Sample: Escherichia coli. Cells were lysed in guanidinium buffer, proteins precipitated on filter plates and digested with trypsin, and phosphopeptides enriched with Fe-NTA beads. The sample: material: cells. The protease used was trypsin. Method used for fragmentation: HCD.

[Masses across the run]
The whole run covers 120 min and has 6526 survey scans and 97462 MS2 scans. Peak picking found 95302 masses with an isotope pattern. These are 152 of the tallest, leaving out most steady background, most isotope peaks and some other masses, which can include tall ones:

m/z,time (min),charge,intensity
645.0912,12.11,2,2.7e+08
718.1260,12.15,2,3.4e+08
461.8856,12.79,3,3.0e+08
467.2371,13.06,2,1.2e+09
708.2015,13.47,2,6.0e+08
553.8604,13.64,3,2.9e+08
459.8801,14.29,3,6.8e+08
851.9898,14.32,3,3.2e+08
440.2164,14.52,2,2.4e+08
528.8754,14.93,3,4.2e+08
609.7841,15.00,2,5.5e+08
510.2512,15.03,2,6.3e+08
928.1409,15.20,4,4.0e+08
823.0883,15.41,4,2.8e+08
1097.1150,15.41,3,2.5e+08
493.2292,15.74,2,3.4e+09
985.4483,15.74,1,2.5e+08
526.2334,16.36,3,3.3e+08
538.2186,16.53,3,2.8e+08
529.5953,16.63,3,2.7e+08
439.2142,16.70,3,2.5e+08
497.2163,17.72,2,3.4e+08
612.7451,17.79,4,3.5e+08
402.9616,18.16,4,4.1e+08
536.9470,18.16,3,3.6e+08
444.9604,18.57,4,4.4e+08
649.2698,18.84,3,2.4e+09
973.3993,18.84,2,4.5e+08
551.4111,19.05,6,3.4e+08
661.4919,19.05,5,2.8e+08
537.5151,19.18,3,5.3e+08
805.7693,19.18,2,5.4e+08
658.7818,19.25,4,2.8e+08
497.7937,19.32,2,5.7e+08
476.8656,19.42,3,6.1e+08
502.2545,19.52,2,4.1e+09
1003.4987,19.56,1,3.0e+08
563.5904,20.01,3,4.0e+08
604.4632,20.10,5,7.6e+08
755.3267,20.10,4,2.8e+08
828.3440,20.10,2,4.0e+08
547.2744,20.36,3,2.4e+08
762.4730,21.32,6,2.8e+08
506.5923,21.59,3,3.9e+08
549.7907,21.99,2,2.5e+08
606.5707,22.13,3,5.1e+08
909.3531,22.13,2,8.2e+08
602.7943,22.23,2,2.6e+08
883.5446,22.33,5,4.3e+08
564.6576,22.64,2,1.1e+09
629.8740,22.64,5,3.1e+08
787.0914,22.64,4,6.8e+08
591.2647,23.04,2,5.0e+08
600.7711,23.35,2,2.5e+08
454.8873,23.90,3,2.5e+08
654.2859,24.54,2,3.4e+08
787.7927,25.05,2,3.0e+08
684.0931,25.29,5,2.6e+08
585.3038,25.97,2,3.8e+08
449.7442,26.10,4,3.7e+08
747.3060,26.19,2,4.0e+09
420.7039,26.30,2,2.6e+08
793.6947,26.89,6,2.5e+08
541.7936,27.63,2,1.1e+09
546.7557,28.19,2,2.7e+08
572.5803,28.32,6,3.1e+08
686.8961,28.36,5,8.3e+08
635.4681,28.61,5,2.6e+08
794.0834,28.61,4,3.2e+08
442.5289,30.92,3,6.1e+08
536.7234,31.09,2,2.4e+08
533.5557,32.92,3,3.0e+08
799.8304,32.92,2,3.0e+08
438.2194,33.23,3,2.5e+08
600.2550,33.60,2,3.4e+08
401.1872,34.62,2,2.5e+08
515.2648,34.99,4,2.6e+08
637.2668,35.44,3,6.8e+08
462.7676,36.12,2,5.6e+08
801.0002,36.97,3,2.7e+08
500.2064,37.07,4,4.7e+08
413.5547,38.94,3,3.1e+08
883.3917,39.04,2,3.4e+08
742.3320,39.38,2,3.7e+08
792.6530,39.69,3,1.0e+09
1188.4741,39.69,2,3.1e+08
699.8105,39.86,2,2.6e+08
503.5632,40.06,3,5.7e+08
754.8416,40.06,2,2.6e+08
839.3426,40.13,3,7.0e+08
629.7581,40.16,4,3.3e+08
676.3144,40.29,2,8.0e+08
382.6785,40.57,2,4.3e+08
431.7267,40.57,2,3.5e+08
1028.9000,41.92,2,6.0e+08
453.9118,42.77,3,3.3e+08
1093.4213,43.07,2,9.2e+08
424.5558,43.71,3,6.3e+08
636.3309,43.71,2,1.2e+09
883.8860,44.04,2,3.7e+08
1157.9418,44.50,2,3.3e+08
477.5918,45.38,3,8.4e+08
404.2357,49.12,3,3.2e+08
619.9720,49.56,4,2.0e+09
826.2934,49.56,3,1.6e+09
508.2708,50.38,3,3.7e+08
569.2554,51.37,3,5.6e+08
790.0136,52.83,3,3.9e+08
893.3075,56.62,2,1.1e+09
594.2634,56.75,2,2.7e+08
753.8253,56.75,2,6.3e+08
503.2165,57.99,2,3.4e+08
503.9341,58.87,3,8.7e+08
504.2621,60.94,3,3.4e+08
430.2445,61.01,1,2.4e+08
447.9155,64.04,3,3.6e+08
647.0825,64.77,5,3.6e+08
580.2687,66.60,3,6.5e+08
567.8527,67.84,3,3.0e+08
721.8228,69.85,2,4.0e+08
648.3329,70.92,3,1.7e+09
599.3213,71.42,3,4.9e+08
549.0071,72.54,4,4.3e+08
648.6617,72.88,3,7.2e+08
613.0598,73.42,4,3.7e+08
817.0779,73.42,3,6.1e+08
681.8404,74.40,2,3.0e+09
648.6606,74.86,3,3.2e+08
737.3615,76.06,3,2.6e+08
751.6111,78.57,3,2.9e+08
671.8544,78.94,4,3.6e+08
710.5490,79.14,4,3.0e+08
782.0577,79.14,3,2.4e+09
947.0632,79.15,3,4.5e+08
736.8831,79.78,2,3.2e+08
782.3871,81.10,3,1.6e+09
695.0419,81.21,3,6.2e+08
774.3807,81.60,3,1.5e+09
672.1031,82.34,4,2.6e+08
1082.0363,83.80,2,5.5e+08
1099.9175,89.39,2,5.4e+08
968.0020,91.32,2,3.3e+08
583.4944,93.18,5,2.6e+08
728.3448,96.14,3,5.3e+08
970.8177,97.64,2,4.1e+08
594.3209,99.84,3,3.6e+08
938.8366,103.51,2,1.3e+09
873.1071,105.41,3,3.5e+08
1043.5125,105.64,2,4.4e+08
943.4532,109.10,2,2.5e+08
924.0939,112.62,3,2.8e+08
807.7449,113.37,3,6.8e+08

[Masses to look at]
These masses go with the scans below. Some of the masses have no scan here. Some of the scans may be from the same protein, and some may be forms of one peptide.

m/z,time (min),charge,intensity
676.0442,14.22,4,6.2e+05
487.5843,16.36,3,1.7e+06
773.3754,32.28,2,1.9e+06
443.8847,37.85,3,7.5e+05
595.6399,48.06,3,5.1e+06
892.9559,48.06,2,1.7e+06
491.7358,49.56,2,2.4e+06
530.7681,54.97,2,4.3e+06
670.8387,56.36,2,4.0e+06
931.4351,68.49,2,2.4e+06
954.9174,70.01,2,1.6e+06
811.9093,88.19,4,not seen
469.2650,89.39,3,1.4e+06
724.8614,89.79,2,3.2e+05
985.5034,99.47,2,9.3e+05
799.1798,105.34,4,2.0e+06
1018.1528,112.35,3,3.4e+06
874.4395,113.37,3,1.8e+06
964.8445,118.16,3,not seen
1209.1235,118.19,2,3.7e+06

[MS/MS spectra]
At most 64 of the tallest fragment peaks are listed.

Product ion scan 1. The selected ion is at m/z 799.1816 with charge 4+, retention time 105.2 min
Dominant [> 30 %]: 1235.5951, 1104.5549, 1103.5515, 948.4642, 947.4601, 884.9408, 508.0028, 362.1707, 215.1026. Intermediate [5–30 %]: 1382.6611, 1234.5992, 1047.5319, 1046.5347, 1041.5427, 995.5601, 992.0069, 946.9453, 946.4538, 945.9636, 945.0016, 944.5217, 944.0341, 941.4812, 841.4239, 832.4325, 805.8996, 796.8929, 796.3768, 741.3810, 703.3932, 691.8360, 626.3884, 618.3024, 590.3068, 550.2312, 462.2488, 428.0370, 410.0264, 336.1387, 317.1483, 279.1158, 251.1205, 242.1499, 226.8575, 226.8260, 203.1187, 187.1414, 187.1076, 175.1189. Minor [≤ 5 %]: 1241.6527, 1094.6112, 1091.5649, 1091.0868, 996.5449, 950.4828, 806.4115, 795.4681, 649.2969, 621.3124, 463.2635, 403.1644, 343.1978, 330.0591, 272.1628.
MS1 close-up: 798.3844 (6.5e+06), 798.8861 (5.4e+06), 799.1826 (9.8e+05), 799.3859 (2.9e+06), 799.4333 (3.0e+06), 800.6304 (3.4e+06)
Top candidate: LQTLGLTQGTVVTISAEGEDEQKAVEHLVK (confidence 90%)
What each peak is: 242.1499 [b2+]; 272.1628 [int(TLG)]; 343.1978 [b3+]; 626.3884 [b6+]; 741.3810 [y13++]; 795.4681 [y7+]; 796.8929 [y14-H2O++]; 805.8996 [y14++]; 841.4239 [y15++]; 884.9408 [y16++]; 941.4812 [y17++]; 992.0069 [y18++]; 995.5601 [b10-H2O+]; 996.5449 [b10-NH3+]; 1041.5427 [y19++]; 1094.6112 [b11-H2O+]
Likely co-fragmented peptide: DVFMGVDELQVGMR, charge 2, m/z 798.38; its peaks: 175.1189 [y1+]; 215.1026 [b2+]; 362.1707 [b3+]; 462.2488 [y4+]; 550.2312 [b5+]; 590.3068 [y5+]; 703.3932 [y6+]; 832.4325 [y7+]; 947.4601 [y8+]; 1046.5347 [y9+]; 1103.5515 [y10+]; 1234.5992 [y11+]

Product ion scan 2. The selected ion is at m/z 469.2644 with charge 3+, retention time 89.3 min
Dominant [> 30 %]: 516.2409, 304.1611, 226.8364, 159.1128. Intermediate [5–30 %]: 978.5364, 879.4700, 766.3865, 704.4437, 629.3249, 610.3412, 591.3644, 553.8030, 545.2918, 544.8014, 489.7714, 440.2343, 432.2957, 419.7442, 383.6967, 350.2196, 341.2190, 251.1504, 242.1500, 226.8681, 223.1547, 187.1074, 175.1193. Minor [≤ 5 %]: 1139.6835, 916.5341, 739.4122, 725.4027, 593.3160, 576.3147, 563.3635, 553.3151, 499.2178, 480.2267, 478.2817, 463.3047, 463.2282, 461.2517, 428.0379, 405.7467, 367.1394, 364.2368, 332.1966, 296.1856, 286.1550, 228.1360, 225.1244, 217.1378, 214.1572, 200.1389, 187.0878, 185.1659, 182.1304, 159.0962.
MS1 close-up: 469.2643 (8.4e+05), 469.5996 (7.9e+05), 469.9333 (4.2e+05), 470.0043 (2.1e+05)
Top candidate: SVLQVLHIPDER (confidence 99%)
What each peak is: 159.1128 [a2+]; 175.1193 [y1+]; 187.1074 [b2+]; 200.1389 [int(QV-CO)]; 223.1547 [int(LH-CO)]; 228.1360 [int(QV)]; 242.1500 [int(LQ)]; 251.1504 [int(LH)]; 286.1550 [y2-H2O+]; 304.1611 [y2+]; 341.2190 [int(VLQ)]; 350.2196 [int(VLH)]; 364.2368 [int(LHI)]; 383.6967 [y6++]; 440.2343 [y7++]; 463.2282 [int(HIPD)]; 463.3047 [int(VLHI)]; 489.7714 [y8++]; 499.2178 [y4-NH3+]; 516.2409 [y4+]; 544.8014 [y9-H2O++]; 545.2918 [y9-NH3++]; 553.8030 [y9++]; 610.3412 [y10++]; 629.3249 [y5+]; 766.3865 [y6+]; 879.4700 [y7+]; 978.5364 [y8+]

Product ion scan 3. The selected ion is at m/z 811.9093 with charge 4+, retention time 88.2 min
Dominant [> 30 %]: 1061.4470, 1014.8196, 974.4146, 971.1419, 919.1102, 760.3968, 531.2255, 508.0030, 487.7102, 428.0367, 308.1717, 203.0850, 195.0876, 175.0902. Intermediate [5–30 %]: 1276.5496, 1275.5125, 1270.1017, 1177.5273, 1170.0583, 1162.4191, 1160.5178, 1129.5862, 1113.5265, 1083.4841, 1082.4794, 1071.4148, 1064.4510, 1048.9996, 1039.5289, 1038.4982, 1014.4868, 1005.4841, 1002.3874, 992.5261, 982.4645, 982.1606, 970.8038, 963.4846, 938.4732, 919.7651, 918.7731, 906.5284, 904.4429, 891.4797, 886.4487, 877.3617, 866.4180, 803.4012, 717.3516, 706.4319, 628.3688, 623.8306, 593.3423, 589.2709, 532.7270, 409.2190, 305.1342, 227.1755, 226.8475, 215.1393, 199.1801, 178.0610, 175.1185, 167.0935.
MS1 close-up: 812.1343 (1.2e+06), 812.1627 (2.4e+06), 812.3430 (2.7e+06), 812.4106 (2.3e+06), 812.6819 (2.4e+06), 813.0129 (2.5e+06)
Top candidate: GHLTLAIAELESGDDHSAQAVHTTVSQSLEK (confidence 90%)
What each peak is: 167.0935 [a2+]; 195.0876 [b2+]; 308.1717 [b3+]; 409.2190 [b4+]; 593.3423 [b6+]; 706.4319 [b7+]; 891.4797 [y8+]; 992.5261 [y9+]; 1005.4841 [y19++]; 1048.9996 [y20++]; 1113.5265 [y21++]; 1129.5862 [y10+]; 1170.0583 [y22++]; 1270.1017 [y24++]

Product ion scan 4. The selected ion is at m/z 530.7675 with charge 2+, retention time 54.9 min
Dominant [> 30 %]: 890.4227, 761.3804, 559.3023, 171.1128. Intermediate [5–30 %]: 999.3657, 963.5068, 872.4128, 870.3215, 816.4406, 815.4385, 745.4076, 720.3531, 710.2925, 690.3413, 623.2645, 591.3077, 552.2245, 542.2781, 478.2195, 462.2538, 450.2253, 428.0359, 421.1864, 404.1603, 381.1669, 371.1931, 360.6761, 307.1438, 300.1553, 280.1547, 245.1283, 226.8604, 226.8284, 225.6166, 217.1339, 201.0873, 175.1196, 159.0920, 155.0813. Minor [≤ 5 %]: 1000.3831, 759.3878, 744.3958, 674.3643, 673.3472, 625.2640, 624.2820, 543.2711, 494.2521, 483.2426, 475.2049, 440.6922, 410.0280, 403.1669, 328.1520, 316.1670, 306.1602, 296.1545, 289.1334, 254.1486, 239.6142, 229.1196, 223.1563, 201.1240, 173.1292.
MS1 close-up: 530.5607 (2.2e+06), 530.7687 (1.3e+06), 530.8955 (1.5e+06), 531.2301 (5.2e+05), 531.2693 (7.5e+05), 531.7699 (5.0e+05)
Top candidate: AVEAMPGVMR (confidence 99%)
What each peak is: 155.0813 [int(PG)]; 171.1128 [b2+]; 175.1196 [y1+]; 201.0873 [int(EA)]; 201.1240 [int(VE-CO)]; 229.1196 [int(VE)]; 254.1486 [int(PGV)]; 280.1547 [y5++]; 289.1334 [y2-NH3+]; 300.1553 [b3+]; 306.1602 [y2+]; 371.1931 [b4+]; 462.2538 [y4+]; 542.2781 [y5-NH3+]; 559.3023 [y5+]; 690.3413 [y6+]; 761.3804 [y7+]; 872.4128 [y8-H2O+]; 890.4227 [y8+]

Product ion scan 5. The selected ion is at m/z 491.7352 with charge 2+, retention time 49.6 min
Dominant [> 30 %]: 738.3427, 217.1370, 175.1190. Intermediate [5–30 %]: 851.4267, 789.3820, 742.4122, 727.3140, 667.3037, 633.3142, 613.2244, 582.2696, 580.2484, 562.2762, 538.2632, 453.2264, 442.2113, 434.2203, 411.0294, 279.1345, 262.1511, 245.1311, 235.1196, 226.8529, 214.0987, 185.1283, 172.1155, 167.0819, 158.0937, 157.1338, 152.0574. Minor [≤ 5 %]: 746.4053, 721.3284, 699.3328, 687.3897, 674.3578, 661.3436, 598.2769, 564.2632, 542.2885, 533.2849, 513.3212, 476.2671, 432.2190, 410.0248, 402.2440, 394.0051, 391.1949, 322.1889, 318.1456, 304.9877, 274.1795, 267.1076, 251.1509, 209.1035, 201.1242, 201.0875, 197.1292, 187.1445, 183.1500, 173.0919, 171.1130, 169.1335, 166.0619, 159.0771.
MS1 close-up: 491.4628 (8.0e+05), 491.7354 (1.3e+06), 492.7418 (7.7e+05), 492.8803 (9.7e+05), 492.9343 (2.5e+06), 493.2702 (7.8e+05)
Top candidate: MIAEFESR (confidence 99%)
What each peak is: 157.1338 [int(IA-CO)]; 158.0937 [y1-NH3+]; 173.0919 [int(AE-CO)]; 175.1190 [y1+]; 185.1283 [int(IA)]; 201.0875 [int(AE)]; 217.1370 [a2+]; 245.1311 [b2+]; 262.1511 [y2+]; 391.1949 [y3+]; 538.2632 [y4+]; 667.3037 [y5+]; 721.3284 [b6+]; 738.3427 [y6+]; 851.4267 [y7+]

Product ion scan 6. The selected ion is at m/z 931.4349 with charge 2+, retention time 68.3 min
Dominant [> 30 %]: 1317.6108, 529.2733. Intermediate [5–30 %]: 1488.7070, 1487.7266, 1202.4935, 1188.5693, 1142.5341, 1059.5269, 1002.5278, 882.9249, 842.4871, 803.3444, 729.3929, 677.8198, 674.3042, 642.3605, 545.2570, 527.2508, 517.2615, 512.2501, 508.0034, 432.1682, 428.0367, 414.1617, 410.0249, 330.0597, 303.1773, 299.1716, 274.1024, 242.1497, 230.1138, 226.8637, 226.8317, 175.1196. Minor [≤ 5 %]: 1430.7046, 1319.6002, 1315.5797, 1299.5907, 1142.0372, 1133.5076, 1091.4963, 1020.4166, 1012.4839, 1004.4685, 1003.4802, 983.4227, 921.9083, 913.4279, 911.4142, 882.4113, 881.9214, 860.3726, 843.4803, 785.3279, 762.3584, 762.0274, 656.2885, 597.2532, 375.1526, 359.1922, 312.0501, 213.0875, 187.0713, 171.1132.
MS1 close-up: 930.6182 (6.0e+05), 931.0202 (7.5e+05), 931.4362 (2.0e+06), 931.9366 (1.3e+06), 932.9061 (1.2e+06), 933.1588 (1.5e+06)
Top candidate: SGETGIEEGC[+57.0215]LSIPEQR (confidence 99%)
What each peak is: 171.1132 [int(GI)]; 175.1196 [y1+]; 187.0713 [int(GE)]; 274.1024 [b3+]; 303.1773 [y2+]; 375.1526 [b4+]; 414.1617 [b5-H2O+]; 432.1682 [b5+]; 512.2501 [y4-NH3+]; 517.2615 [a6+]; 527.2508 [b6-H2O+]; 529.2733 [y4+]; 545.2570 [b6+]; 642.3605 [y5+]; 656.2885 [b7-H2O+]; 674.3042 [b7+]; 729.3929 [y6+]; 785.3279 [b8-H2O+]; 803.3444 [b8+]; 842.4871 [y7+]; 860.3726 [b9+]; 1059.5269 [y9+]; 1188.5693 [y10+]; 1202.4935 [b12-H2O+]; 1299.5907 [y11-H2O+]; 1315.5797 [b13-H2O+]; 1317.6108 [y11+]; 1430.7046 [y12+]; 1487.7266 [y13+]

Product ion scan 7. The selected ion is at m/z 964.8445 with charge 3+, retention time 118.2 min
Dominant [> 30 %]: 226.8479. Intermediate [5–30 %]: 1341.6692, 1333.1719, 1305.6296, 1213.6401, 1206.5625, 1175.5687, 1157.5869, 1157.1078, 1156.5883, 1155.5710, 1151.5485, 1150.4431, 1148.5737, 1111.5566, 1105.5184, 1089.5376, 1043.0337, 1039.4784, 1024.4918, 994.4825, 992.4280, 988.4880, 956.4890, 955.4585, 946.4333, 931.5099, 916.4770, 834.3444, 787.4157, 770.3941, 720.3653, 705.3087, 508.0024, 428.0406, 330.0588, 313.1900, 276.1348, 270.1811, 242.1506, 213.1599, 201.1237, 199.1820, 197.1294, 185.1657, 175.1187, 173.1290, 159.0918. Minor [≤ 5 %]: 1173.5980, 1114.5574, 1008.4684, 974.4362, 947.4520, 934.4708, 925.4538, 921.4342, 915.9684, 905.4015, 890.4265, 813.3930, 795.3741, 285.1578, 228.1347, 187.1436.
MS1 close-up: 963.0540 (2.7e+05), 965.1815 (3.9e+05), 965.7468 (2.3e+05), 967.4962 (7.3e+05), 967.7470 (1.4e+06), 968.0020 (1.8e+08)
Top candidate: SLFKLQTLGLTQGTVVTISAEGEDEQK (confidence 90%)
What each peak is: 173.1290 [a2+]; 201.1237 [b2+]; 705.3087 [y6+]; 834.3444 [y7+]; 905.4015 [y8+]; 992.4280 [y9+]; 1105.5184 [y10+]; 1206.5625 [y11+]; 1305.6296 [y12+]

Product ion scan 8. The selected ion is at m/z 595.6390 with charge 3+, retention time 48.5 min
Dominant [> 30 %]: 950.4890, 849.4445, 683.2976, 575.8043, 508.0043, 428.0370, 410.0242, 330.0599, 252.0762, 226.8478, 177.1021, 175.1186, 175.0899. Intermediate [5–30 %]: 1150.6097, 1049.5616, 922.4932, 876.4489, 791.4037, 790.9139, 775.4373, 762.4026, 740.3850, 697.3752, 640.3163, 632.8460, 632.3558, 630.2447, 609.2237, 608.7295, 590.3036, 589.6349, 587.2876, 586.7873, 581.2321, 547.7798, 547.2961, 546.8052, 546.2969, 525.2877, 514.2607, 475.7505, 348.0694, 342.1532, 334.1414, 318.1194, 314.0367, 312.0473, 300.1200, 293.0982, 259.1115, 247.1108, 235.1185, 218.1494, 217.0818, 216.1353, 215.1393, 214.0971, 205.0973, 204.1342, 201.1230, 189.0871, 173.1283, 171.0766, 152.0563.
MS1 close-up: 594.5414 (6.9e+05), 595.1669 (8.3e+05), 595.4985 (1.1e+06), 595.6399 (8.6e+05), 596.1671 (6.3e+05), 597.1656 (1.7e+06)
Top candidate: GFTSEITVTSNGKSASAK (confidence 99%)
What each peak is: 177.1021 [a2+]; 201.1230 [y2-NH3+]; 205.0973 [b2+]; 218.1494 [y2+]; 475.7505 [y10++]; 525.2877 [y11++]; 575.8043 [y12++]; 589.6349 [prec-H2O+++]; 632.3558 [y13++]; 740.3850 [y15++]; 762.4026 [y8+]; 790.9139 [y16++]; 849.4445 [y9+]; 950.4890 [y10+]; 1049.5616 [y11+]; 1150.6097 [y12+]

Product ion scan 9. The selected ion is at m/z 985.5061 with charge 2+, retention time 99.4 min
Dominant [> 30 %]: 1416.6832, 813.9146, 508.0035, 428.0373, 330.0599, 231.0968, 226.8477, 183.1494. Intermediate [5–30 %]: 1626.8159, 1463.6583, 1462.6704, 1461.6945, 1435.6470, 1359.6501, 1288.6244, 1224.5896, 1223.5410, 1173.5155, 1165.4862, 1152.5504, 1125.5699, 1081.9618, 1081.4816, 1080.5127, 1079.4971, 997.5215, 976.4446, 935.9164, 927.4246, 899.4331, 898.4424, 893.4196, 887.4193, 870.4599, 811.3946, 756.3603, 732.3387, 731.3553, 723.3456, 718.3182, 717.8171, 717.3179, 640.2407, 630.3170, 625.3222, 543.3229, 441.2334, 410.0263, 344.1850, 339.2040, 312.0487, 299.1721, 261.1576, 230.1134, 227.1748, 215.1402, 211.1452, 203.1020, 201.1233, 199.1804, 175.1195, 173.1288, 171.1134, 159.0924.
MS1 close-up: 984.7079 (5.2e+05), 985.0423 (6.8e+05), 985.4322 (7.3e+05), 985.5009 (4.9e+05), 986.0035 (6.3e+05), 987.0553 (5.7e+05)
Top candidate: TELPIGAYQVSGEYAMIK (confidence 99%)
What each peak is: 203.1020 [a2+]; 231.0968 [b2+]; 339.2040 [int(PIGA)]; 344.1850 [b3+]; 441.2334 [b4+]; 811.3946 [y7+]; 813.9146 [y15++]; 870.4599 [y16++]; 898.4424 [y8+]; 997.5215 [y9+]; 1125.5699 [y10+]; 1288.6244 [y11+]; 1359.6501 [y12+]; 1416.6832 [y13+]; 1626.8159 [y15+]

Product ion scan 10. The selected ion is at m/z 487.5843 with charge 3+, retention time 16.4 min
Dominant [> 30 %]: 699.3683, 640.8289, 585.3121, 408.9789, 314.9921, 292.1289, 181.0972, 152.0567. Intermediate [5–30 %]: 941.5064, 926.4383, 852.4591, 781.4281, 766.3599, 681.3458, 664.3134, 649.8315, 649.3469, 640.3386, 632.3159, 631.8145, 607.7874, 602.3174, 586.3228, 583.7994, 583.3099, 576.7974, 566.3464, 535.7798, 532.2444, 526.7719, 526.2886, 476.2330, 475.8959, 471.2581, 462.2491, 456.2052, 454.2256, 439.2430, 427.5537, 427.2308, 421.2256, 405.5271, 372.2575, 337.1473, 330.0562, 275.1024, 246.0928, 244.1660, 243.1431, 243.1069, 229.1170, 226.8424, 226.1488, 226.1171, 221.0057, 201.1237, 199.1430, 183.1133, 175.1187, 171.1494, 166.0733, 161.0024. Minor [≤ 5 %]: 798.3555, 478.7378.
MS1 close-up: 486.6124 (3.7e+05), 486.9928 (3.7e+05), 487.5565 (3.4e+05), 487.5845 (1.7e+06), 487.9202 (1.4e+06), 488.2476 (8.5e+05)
Top candidate: YQVENKPDDKPK (confidence 99%)
What each peak is: 244.1660 [y2+]; 275.1024 [b2-NH3+]; 292.1289 [b2+]; 372.2575 [y3+]; 462.2491 [y8-H2O++]; 471.2581 [y8++]; 526.7719 [y9-H2O++]; 535.7798 [y9++]; 576.7974 [y10-NH3++]; 585.3121 [y10++]; 602.3174 [y5+]; 640.3386 [y11-H2O++]; 640.8289 [y11-NH3++]; 649.3469 [y11++]; 681.3458 [y6-H2O+]; 699.3683 [y6+]; 941.5064 [y8+]

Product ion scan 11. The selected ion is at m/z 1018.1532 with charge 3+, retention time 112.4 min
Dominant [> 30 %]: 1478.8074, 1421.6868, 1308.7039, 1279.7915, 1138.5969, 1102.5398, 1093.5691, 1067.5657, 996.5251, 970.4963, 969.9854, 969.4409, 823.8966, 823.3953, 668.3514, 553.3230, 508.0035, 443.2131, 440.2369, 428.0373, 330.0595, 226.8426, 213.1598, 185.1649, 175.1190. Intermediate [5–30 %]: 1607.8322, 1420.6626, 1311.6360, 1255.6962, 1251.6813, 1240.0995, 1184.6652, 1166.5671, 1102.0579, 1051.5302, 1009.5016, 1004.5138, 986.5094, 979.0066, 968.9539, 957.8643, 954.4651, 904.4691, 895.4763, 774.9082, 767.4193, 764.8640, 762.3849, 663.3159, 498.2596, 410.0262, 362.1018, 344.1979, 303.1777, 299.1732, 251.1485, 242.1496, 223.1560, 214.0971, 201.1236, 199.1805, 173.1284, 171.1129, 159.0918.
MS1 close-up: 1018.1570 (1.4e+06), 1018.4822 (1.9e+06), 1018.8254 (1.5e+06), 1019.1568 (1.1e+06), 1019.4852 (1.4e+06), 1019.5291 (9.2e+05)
Top candidate: IVDDMFETMYAEEGIGLAATQVDIHQR (confidence 99%)
What each peak is: 171.1129 [int(GI)]; 175.1190 [y1+]; 185.1649 [a2+]; 213.1598 [b2+]; 223.1560 [int(IH-CO)]; 242.1496 [int(GLA)]; 251.1485 [int(IH)]; 303.1777 [y2+]; 362.1018 [int(DDM)]; 440.2369 [y3+]; 443.2131 [b4+]; 553.3230 [y4+]; 668.3514 [y5+]; 767.4193 [y6+]; 895.4763 [y7+]; 904.4691 [y17++]; 996.5251 [y8+]; 1051.5302 [y19++]; 1067.5657 [y9+]; 1138.5969 [y10+]; 1166.5671 [y21++]; 1240.0995 [y22++]; 1251.6813 [y11+]; 1308.7039 [y12+]; 1478.8074 [y14+]

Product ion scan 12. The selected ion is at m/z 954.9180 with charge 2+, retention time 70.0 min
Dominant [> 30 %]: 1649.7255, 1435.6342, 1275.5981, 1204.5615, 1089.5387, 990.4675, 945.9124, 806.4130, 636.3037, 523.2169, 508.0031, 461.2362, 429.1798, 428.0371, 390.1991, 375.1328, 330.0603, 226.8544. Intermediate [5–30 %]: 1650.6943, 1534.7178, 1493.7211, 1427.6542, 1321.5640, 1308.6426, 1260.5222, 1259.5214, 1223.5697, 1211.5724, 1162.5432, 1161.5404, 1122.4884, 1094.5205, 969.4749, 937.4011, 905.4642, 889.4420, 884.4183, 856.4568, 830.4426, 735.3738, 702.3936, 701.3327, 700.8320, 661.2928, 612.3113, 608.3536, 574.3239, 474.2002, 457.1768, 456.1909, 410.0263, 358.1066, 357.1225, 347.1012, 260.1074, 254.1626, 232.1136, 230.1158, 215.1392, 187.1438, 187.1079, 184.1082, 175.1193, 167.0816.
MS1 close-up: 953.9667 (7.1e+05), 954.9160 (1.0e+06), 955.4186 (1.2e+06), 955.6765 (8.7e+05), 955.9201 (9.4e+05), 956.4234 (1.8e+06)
Top candidate: QMDVC[+57.0215]ADVC[+57.0215]QQIAGGEK (confidence 99%)
What each peak is: 232.1136 [a2+]; 260.1074 [b2+]; 347.1012 [int(C[+57.0215]AD)]; 357.1225 [b3-H2O+]; 358.1066 [b3-NH3+]; 375.1328 [b3+]; 390.1991 [y4+]; 456.1909 [b4-H2O+]; 457.1768 [b4-NH3+]; 461.2362 [y5+]; 474.2002 [b4+]; 574.3239 [y6+]; 830.4426 [y8+]; 945.9124 [prec-H2O++]; 990.4675 [y9+]; 1089.5387 [y10+]; 1204.5615 [y11+]; 1275.5981 [y12+]; 1435.6342 [y13+]; 1534.7178 [y14+]; 1649.7255 [y15+]

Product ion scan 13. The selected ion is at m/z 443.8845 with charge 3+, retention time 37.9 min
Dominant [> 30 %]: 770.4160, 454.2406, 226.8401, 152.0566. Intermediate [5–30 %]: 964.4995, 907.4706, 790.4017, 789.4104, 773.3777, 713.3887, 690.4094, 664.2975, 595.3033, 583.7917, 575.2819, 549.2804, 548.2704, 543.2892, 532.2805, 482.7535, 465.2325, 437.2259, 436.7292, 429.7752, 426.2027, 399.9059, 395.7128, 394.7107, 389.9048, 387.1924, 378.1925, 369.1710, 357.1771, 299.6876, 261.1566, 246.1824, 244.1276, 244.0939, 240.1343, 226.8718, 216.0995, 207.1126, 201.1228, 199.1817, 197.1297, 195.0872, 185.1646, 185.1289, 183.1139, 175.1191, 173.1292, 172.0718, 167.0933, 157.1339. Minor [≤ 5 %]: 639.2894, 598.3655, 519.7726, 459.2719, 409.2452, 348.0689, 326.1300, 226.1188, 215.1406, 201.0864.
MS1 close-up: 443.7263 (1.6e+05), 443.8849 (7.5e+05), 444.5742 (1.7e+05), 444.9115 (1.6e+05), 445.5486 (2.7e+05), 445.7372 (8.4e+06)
Top candidate: YAMGHGGLRPEAA (confidence 99%)
What each peak is: 207.1126 [a2+]; 326.1300 [int(MGH)]; 369.1710 [y4-H2O+]; 387.1924 [y4+]; 454.2406 [y9++]; 482.7535 [y10++]; 543.2892 [y5+]; 548.2704 [y11++]; 575.2819 [y12-NH3++]; 583.7917 [y12++]; 713.3887 [y7+]; 770.4160 [y8+]; 907.4706 [y9+]; 964.4995 [y10+]

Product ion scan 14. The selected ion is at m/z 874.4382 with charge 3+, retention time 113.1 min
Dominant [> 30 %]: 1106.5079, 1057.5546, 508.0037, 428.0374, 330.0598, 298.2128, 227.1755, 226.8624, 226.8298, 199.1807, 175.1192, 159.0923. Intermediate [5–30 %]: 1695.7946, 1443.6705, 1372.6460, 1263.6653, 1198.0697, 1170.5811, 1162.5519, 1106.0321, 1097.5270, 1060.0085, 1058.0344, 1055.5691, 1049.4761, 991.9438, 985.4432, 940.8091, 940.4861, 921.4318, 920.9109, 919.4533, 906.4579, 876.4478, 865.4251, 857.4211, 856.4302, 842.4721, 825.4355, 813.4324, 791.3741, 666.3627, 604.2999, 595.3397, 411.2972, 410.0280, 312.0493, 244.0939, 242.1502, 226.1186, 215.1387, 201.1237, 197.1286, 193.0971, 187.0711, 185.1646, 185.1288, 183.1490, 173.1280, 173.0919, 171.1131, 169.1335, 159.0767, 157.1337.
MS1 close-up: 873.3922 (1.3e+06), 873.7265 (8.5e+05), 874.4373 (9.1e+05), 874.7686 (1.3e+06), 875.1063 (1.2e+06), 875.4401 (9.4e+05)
Top candidate: ILALIDGMVDHASDDELFASGYLR (confidence 99%)
What each peak is: 175.1192 [y1+]; 199.1807 [a2+]; 227.1755 [b2+]; 298.2128 [b3+]; 411.2972 [b4+]; 666.3627 [y6+]; 813.4324 [y7+]; 991.9438 [y18++]; 1049.4761 [y19++]; 1055.5691 [y9+]; 1162.5519 [y21++]; 1170.5811 [y10+]; 1198.0697 [y22++]; 1372.6460 [y12+]; 1443.6705 [y13+]; 1695.7946 [b16+]

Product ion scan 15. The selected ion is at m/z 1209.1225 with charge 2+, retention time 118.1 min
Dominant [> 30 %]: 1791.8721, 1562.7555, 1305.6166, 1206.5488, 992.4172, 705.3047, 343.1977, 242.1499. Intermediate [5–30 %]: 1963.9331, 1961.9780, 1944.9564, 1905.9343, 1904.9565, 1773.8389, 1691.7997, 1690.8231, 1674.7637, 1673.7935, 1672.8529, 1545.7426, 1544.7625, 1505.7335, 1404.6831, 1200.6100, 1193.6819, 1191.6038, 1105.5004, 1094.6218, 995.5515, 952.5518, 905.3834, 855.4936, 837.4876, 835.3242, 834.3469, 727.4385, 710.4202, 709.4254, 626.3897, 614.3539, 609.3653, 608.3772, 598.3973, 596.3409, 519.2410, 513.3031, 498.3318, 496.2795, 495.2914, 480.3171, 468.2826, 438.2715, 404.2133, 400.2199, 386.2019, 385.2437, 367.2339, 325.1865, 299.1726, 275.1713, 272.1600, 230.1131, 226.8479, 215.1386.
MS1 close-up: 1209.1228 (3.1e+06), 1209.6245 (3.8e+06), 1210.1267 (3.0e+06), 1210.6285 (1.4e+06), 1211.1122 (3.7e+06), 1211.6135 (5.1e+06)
Relative to scan 7, the neutral mass is about 475.28 Da lighter. The peaks in common include that scan's y6+, y7+, y8+, y9+, y10+, y11+ and y12+.
Top candidate: LQTLGLTQGTVVTISAEGEDEQK (confidence 99%)
What each peak is: 215.1386 [int(TL)]; 230.1131 [int(QT)]; 242.1499 [b2+]; 272.1600 [int(TLG)]; 275.1713 [y2+]; 325.1865 [b3-H2O+]; 343.1977 [b3+]; 385.2437 [int(TLGL)]; 386.2019 [y3-H2O+]; 400.2199 [int(QTLG)]; 404.2133 [y3+]; 438.2715 [b4-H2O+]; 495.2914 [b5-H2O+]; 496.2795 [b5-NH3+]; 513.3031 [b5+]; 519.2410 [y4+]; 608.3772 [b6-H2O+]; 609.3653 [b6-NH3+]; 626.3897 [b6+]; 705.3047 [y6+]; 709.4254 [b7-H2O+]; 727.4385 [b7+]; 834.3469 [y7+]; 837.4876 [b8-H2O+]; 855.4936 [b8+]; 905.3834 [y8+]; 992.4172 [y9+]; 995.5515 [b10-H2O+]; 1094.6218 [b11-H2O+]; 1105.5004 [y10+]; 1193.6819 [b12-H2O+]; 1200.6100 [prec-NH3++]; 1206.5488 [y11+]; 1305.6166 [y12+]; 1404.6831 [y13+]; 1505.7335 [y14+]; 1562.7555 [y15+]; 1673.7935 [y16-NH3+]; 1690.8231 [y16+]; 1773.8389 [y17-H2O+]; 1791.8721 [y17+]; 1904.9565 [y18+]; 1944.9564 [y19-NH3+]; 1961.9780 [y19+]

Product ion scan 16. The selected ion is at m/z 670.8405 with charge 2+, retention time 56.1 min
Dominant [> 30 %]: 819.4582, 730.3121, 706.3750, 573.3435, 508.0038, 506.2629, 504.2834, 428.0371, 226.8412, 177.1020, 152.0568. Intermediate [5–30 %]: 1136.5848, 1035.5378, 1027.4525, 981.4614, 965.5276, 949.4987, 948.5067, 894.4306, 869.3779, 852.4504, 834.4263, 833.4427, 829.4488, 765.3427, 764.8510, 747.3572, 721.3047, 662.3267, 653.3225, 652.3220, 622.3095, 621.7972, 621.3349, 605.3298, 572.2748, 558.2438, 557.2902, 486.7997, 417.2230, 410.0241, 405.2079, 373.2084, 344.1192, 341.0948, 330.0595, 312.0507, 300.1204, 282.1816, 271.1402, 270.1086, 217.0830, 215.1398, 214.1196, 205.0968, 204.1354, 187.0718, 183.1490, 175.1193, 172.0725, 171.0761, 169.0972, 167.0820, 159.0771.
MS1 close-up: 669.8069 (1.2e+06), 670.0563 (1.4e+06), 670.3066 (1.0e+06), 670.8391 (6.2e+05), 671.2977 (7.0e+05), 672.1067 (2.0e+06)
Compared with scan 8, the neutral mass is about 444.23 Da lighter. Shared peaks include scan 8's b2+. Shifted by that mass: that scan's y9+ to 405.2079 (y4+ here), y10+ to 506.2629 (y5+ here), y11+ to 605.3298 (y6+ here), y12+ to 706.3750 (y7+ here).
Top candidate: GFTSEITVTSNGK (confidence 99%)
What each peak is: 177.1020 [a2+]; 204.1354 [y2+]; 205.0968 [b2+]; 405.2079 [y4+]; 506.2629 [y5+]; 605.3298 [y6+]; 662.3267 [prec-NH3++]; 706.3750 [y7+]; 819.4582 [y8+]; 948.5067 [y9+]; 1035.5378 [y10+]; 1136.5848 [y11+]

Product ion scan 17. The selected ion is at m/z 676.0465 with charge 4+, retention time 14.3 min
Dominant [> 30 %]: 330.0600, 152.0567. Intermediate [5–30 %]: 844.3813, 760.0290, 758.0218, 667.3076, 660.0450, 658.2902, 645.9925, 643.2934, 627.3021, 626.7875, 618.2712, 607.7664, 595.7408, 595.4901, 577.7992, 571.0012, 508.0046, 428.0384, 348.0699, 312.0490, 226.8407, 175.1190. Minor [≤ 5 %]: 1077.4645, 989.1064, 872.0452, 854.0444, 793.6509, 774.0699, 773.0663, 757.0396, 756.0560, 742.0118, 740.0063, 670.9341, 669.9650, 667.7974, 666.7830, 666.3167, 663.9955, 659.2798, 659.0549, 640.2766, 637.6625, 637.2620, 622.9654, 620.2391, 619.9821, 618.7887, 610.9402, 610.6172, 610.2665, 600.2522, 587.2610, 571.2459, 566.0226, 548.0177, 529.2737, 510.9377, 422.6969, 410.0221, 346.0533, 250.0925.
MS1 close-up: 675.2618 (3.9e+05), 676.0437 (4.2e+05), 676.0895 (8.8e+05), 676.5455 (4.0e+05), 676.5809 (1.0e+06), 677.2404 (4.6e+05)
Top candidate: none found

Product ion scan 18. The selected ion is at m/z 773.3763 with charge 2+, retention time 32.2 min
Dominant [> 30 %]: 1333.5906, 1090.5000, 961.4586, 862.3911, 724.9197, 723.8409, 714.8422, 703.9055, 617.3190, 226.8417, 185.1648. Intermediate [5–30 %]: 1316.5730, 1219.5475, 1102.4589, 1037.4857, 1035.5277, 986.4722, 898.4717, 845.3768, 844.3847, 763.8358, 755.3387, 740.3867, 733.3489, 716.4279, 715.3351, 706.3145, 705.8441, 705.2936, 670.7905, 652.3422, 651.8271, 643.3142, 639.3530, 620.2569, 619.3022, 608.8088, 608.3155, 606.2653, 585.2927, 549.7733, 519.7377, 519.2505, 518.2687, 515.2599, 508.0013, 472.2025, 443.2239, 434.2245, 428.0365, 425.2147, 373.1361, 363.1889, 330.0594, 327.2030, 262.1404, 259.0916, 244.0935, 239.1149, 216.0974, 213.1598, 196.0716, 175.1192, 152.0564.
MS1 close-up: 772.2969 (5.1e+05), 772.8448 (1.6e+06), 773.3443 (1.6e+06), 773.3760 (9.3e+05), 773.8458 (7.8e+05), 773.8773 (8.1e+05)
Top candidate: LVNEEVENNAATDK (confidence 99%)
What each peak is: 185.1648 [a2+]; 213.1598 [b2+]; 262.1404 [y2+]; 327.2030 [b3+]; 363.1889 [y3+]; 373.1361 [int(NEE)]; 434.2245 [y4+]; 472.2025 [int(VNEE)]; 585.2927 [b5+]; 619.3022 [y6+]; 715.3351 [y7-H2O+]; 733.3489 [y7+]; 844.3847 [y8-H2O+]; 862.3911 [y8+]; 961.4586 [y9+]; 1090.5000 [y10+]; 1219.5475 [y11+]; 1316.5730 [y12-NH3+]; 1333.5906 [y12+]

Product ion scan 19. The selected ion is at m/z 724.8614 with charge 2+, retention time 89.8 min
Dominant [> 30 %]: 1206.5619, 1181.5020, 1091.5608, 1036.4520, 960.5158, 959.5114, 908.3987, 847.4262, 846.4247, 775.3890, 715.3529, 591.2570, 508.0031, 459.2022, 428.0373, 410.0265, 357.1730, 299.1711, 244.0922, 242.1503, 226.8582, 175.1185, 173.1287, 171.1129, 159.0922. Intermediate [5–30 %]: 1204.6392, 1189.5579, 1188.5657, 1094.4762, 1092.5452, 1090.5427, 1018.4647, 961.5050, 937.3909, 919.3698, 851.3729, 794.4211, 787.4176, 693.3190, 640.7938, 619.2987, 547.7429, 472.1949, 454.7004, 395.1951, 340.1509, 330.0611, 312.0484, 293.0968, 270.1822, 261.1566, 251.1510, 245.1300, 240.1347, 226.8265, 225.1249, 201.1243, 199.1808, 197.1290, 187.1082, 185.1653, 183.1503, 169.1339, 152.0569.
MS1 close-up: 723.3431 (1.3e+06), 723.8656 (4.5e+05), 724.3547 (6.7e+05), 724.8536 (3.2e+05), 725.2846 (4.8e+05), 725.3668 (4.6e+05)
Top candidate: LGGEMDKDMIAIR (confidence 90%)
What each peak is: 171.1129 [b2+]; 175.1185 [y1+]; 357.1730 [b4+]; 961.5050 [y8+]; 1092.5452 [y9+]

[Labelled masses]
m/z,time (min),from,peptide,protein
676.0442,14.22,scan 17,unknown,-
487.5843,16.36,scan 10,YQVENKPDDKPK,yghJ
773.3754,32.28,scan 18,LVNEEVENNAATDK,yghJ
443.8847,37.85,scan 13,YAMGHGGLRPEAA,-
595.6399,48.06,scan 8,GFTSEITVTSNGKSASAK,ptsH
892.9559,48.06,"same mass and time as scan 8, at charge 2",GFTSEITVTSNGKSASAK,ptsH
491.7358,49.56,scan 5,MIAEFESR,yfcL
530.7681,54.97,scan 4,AVEAMPGVMR,hemB
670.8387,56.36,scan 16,GFTSEITVTSNGK,ptsH
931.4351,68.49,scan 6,SGETGIEEGC[+57.0215]LSIPEQR,def
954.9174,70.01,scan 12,QMDVC[+57.0215]ADVC[+57.0215]QQIAGGEK,aroG
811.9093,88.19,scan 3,GHLTLAIAELESGDDHSAQAVHTTVSQSLEK,yfcL
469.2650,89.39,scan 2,SVLQVLHIPDER,def
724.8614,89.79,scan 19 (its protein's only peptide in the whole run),LGGEMDKDMIAIR,pgrR (rests on one peptide)
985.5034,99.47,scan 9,TELPIGAYQVSGEYAMIK,hemB
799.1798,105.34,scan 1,LQTLGLTQGTVVTISAEGEDEQKAVEHLVK,ptsH
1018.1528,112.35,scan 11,IVDDMFETMYAEEGIGLAATQVDIHQR,def
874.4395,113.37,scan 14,ILALIDGMVDHASDDELFASGYLR,yfcL
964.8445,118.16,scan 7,SLFKLQTLGLTQGTVVTISAEGEDEQK,ptsH
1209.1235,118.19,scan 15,LQTLGLTQGTVVTISAEGEDEQK,ptsH

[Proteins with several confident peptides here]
- Scans 1, 7, 8, 15 and 16: 5 peptides of Phosphocarrier protein HPr (ptsH, P0AA06). These scans cover residues 28-79 of its 85 residues.
- Scans 2, 6 and 11: 3 peptides of Peptide deformylase (def, P0A6K5). These scans cover residues 2-13, 31-57 and 82-98 of its 169 residues.
- Scans 3, 5 and 14: 3 peptides of Uncharacterized protein YfcL (yfcL, P64541). These scans cover residues 1-63 of its 92 residues.
- Scans 4 and 9: 2 peptides of Delta-aminolevulinic acid dehydratase (hemB, P0ACB2). These scans cover residues 46-55 and 263-280 of its 324 residues.
- Scans 10 and 18: 2 peptides of Putative lipoprotein AcfD homolog (yghJ, P0CK95). These scans cover residues 218-231 and 806-817 of its 1520 residues.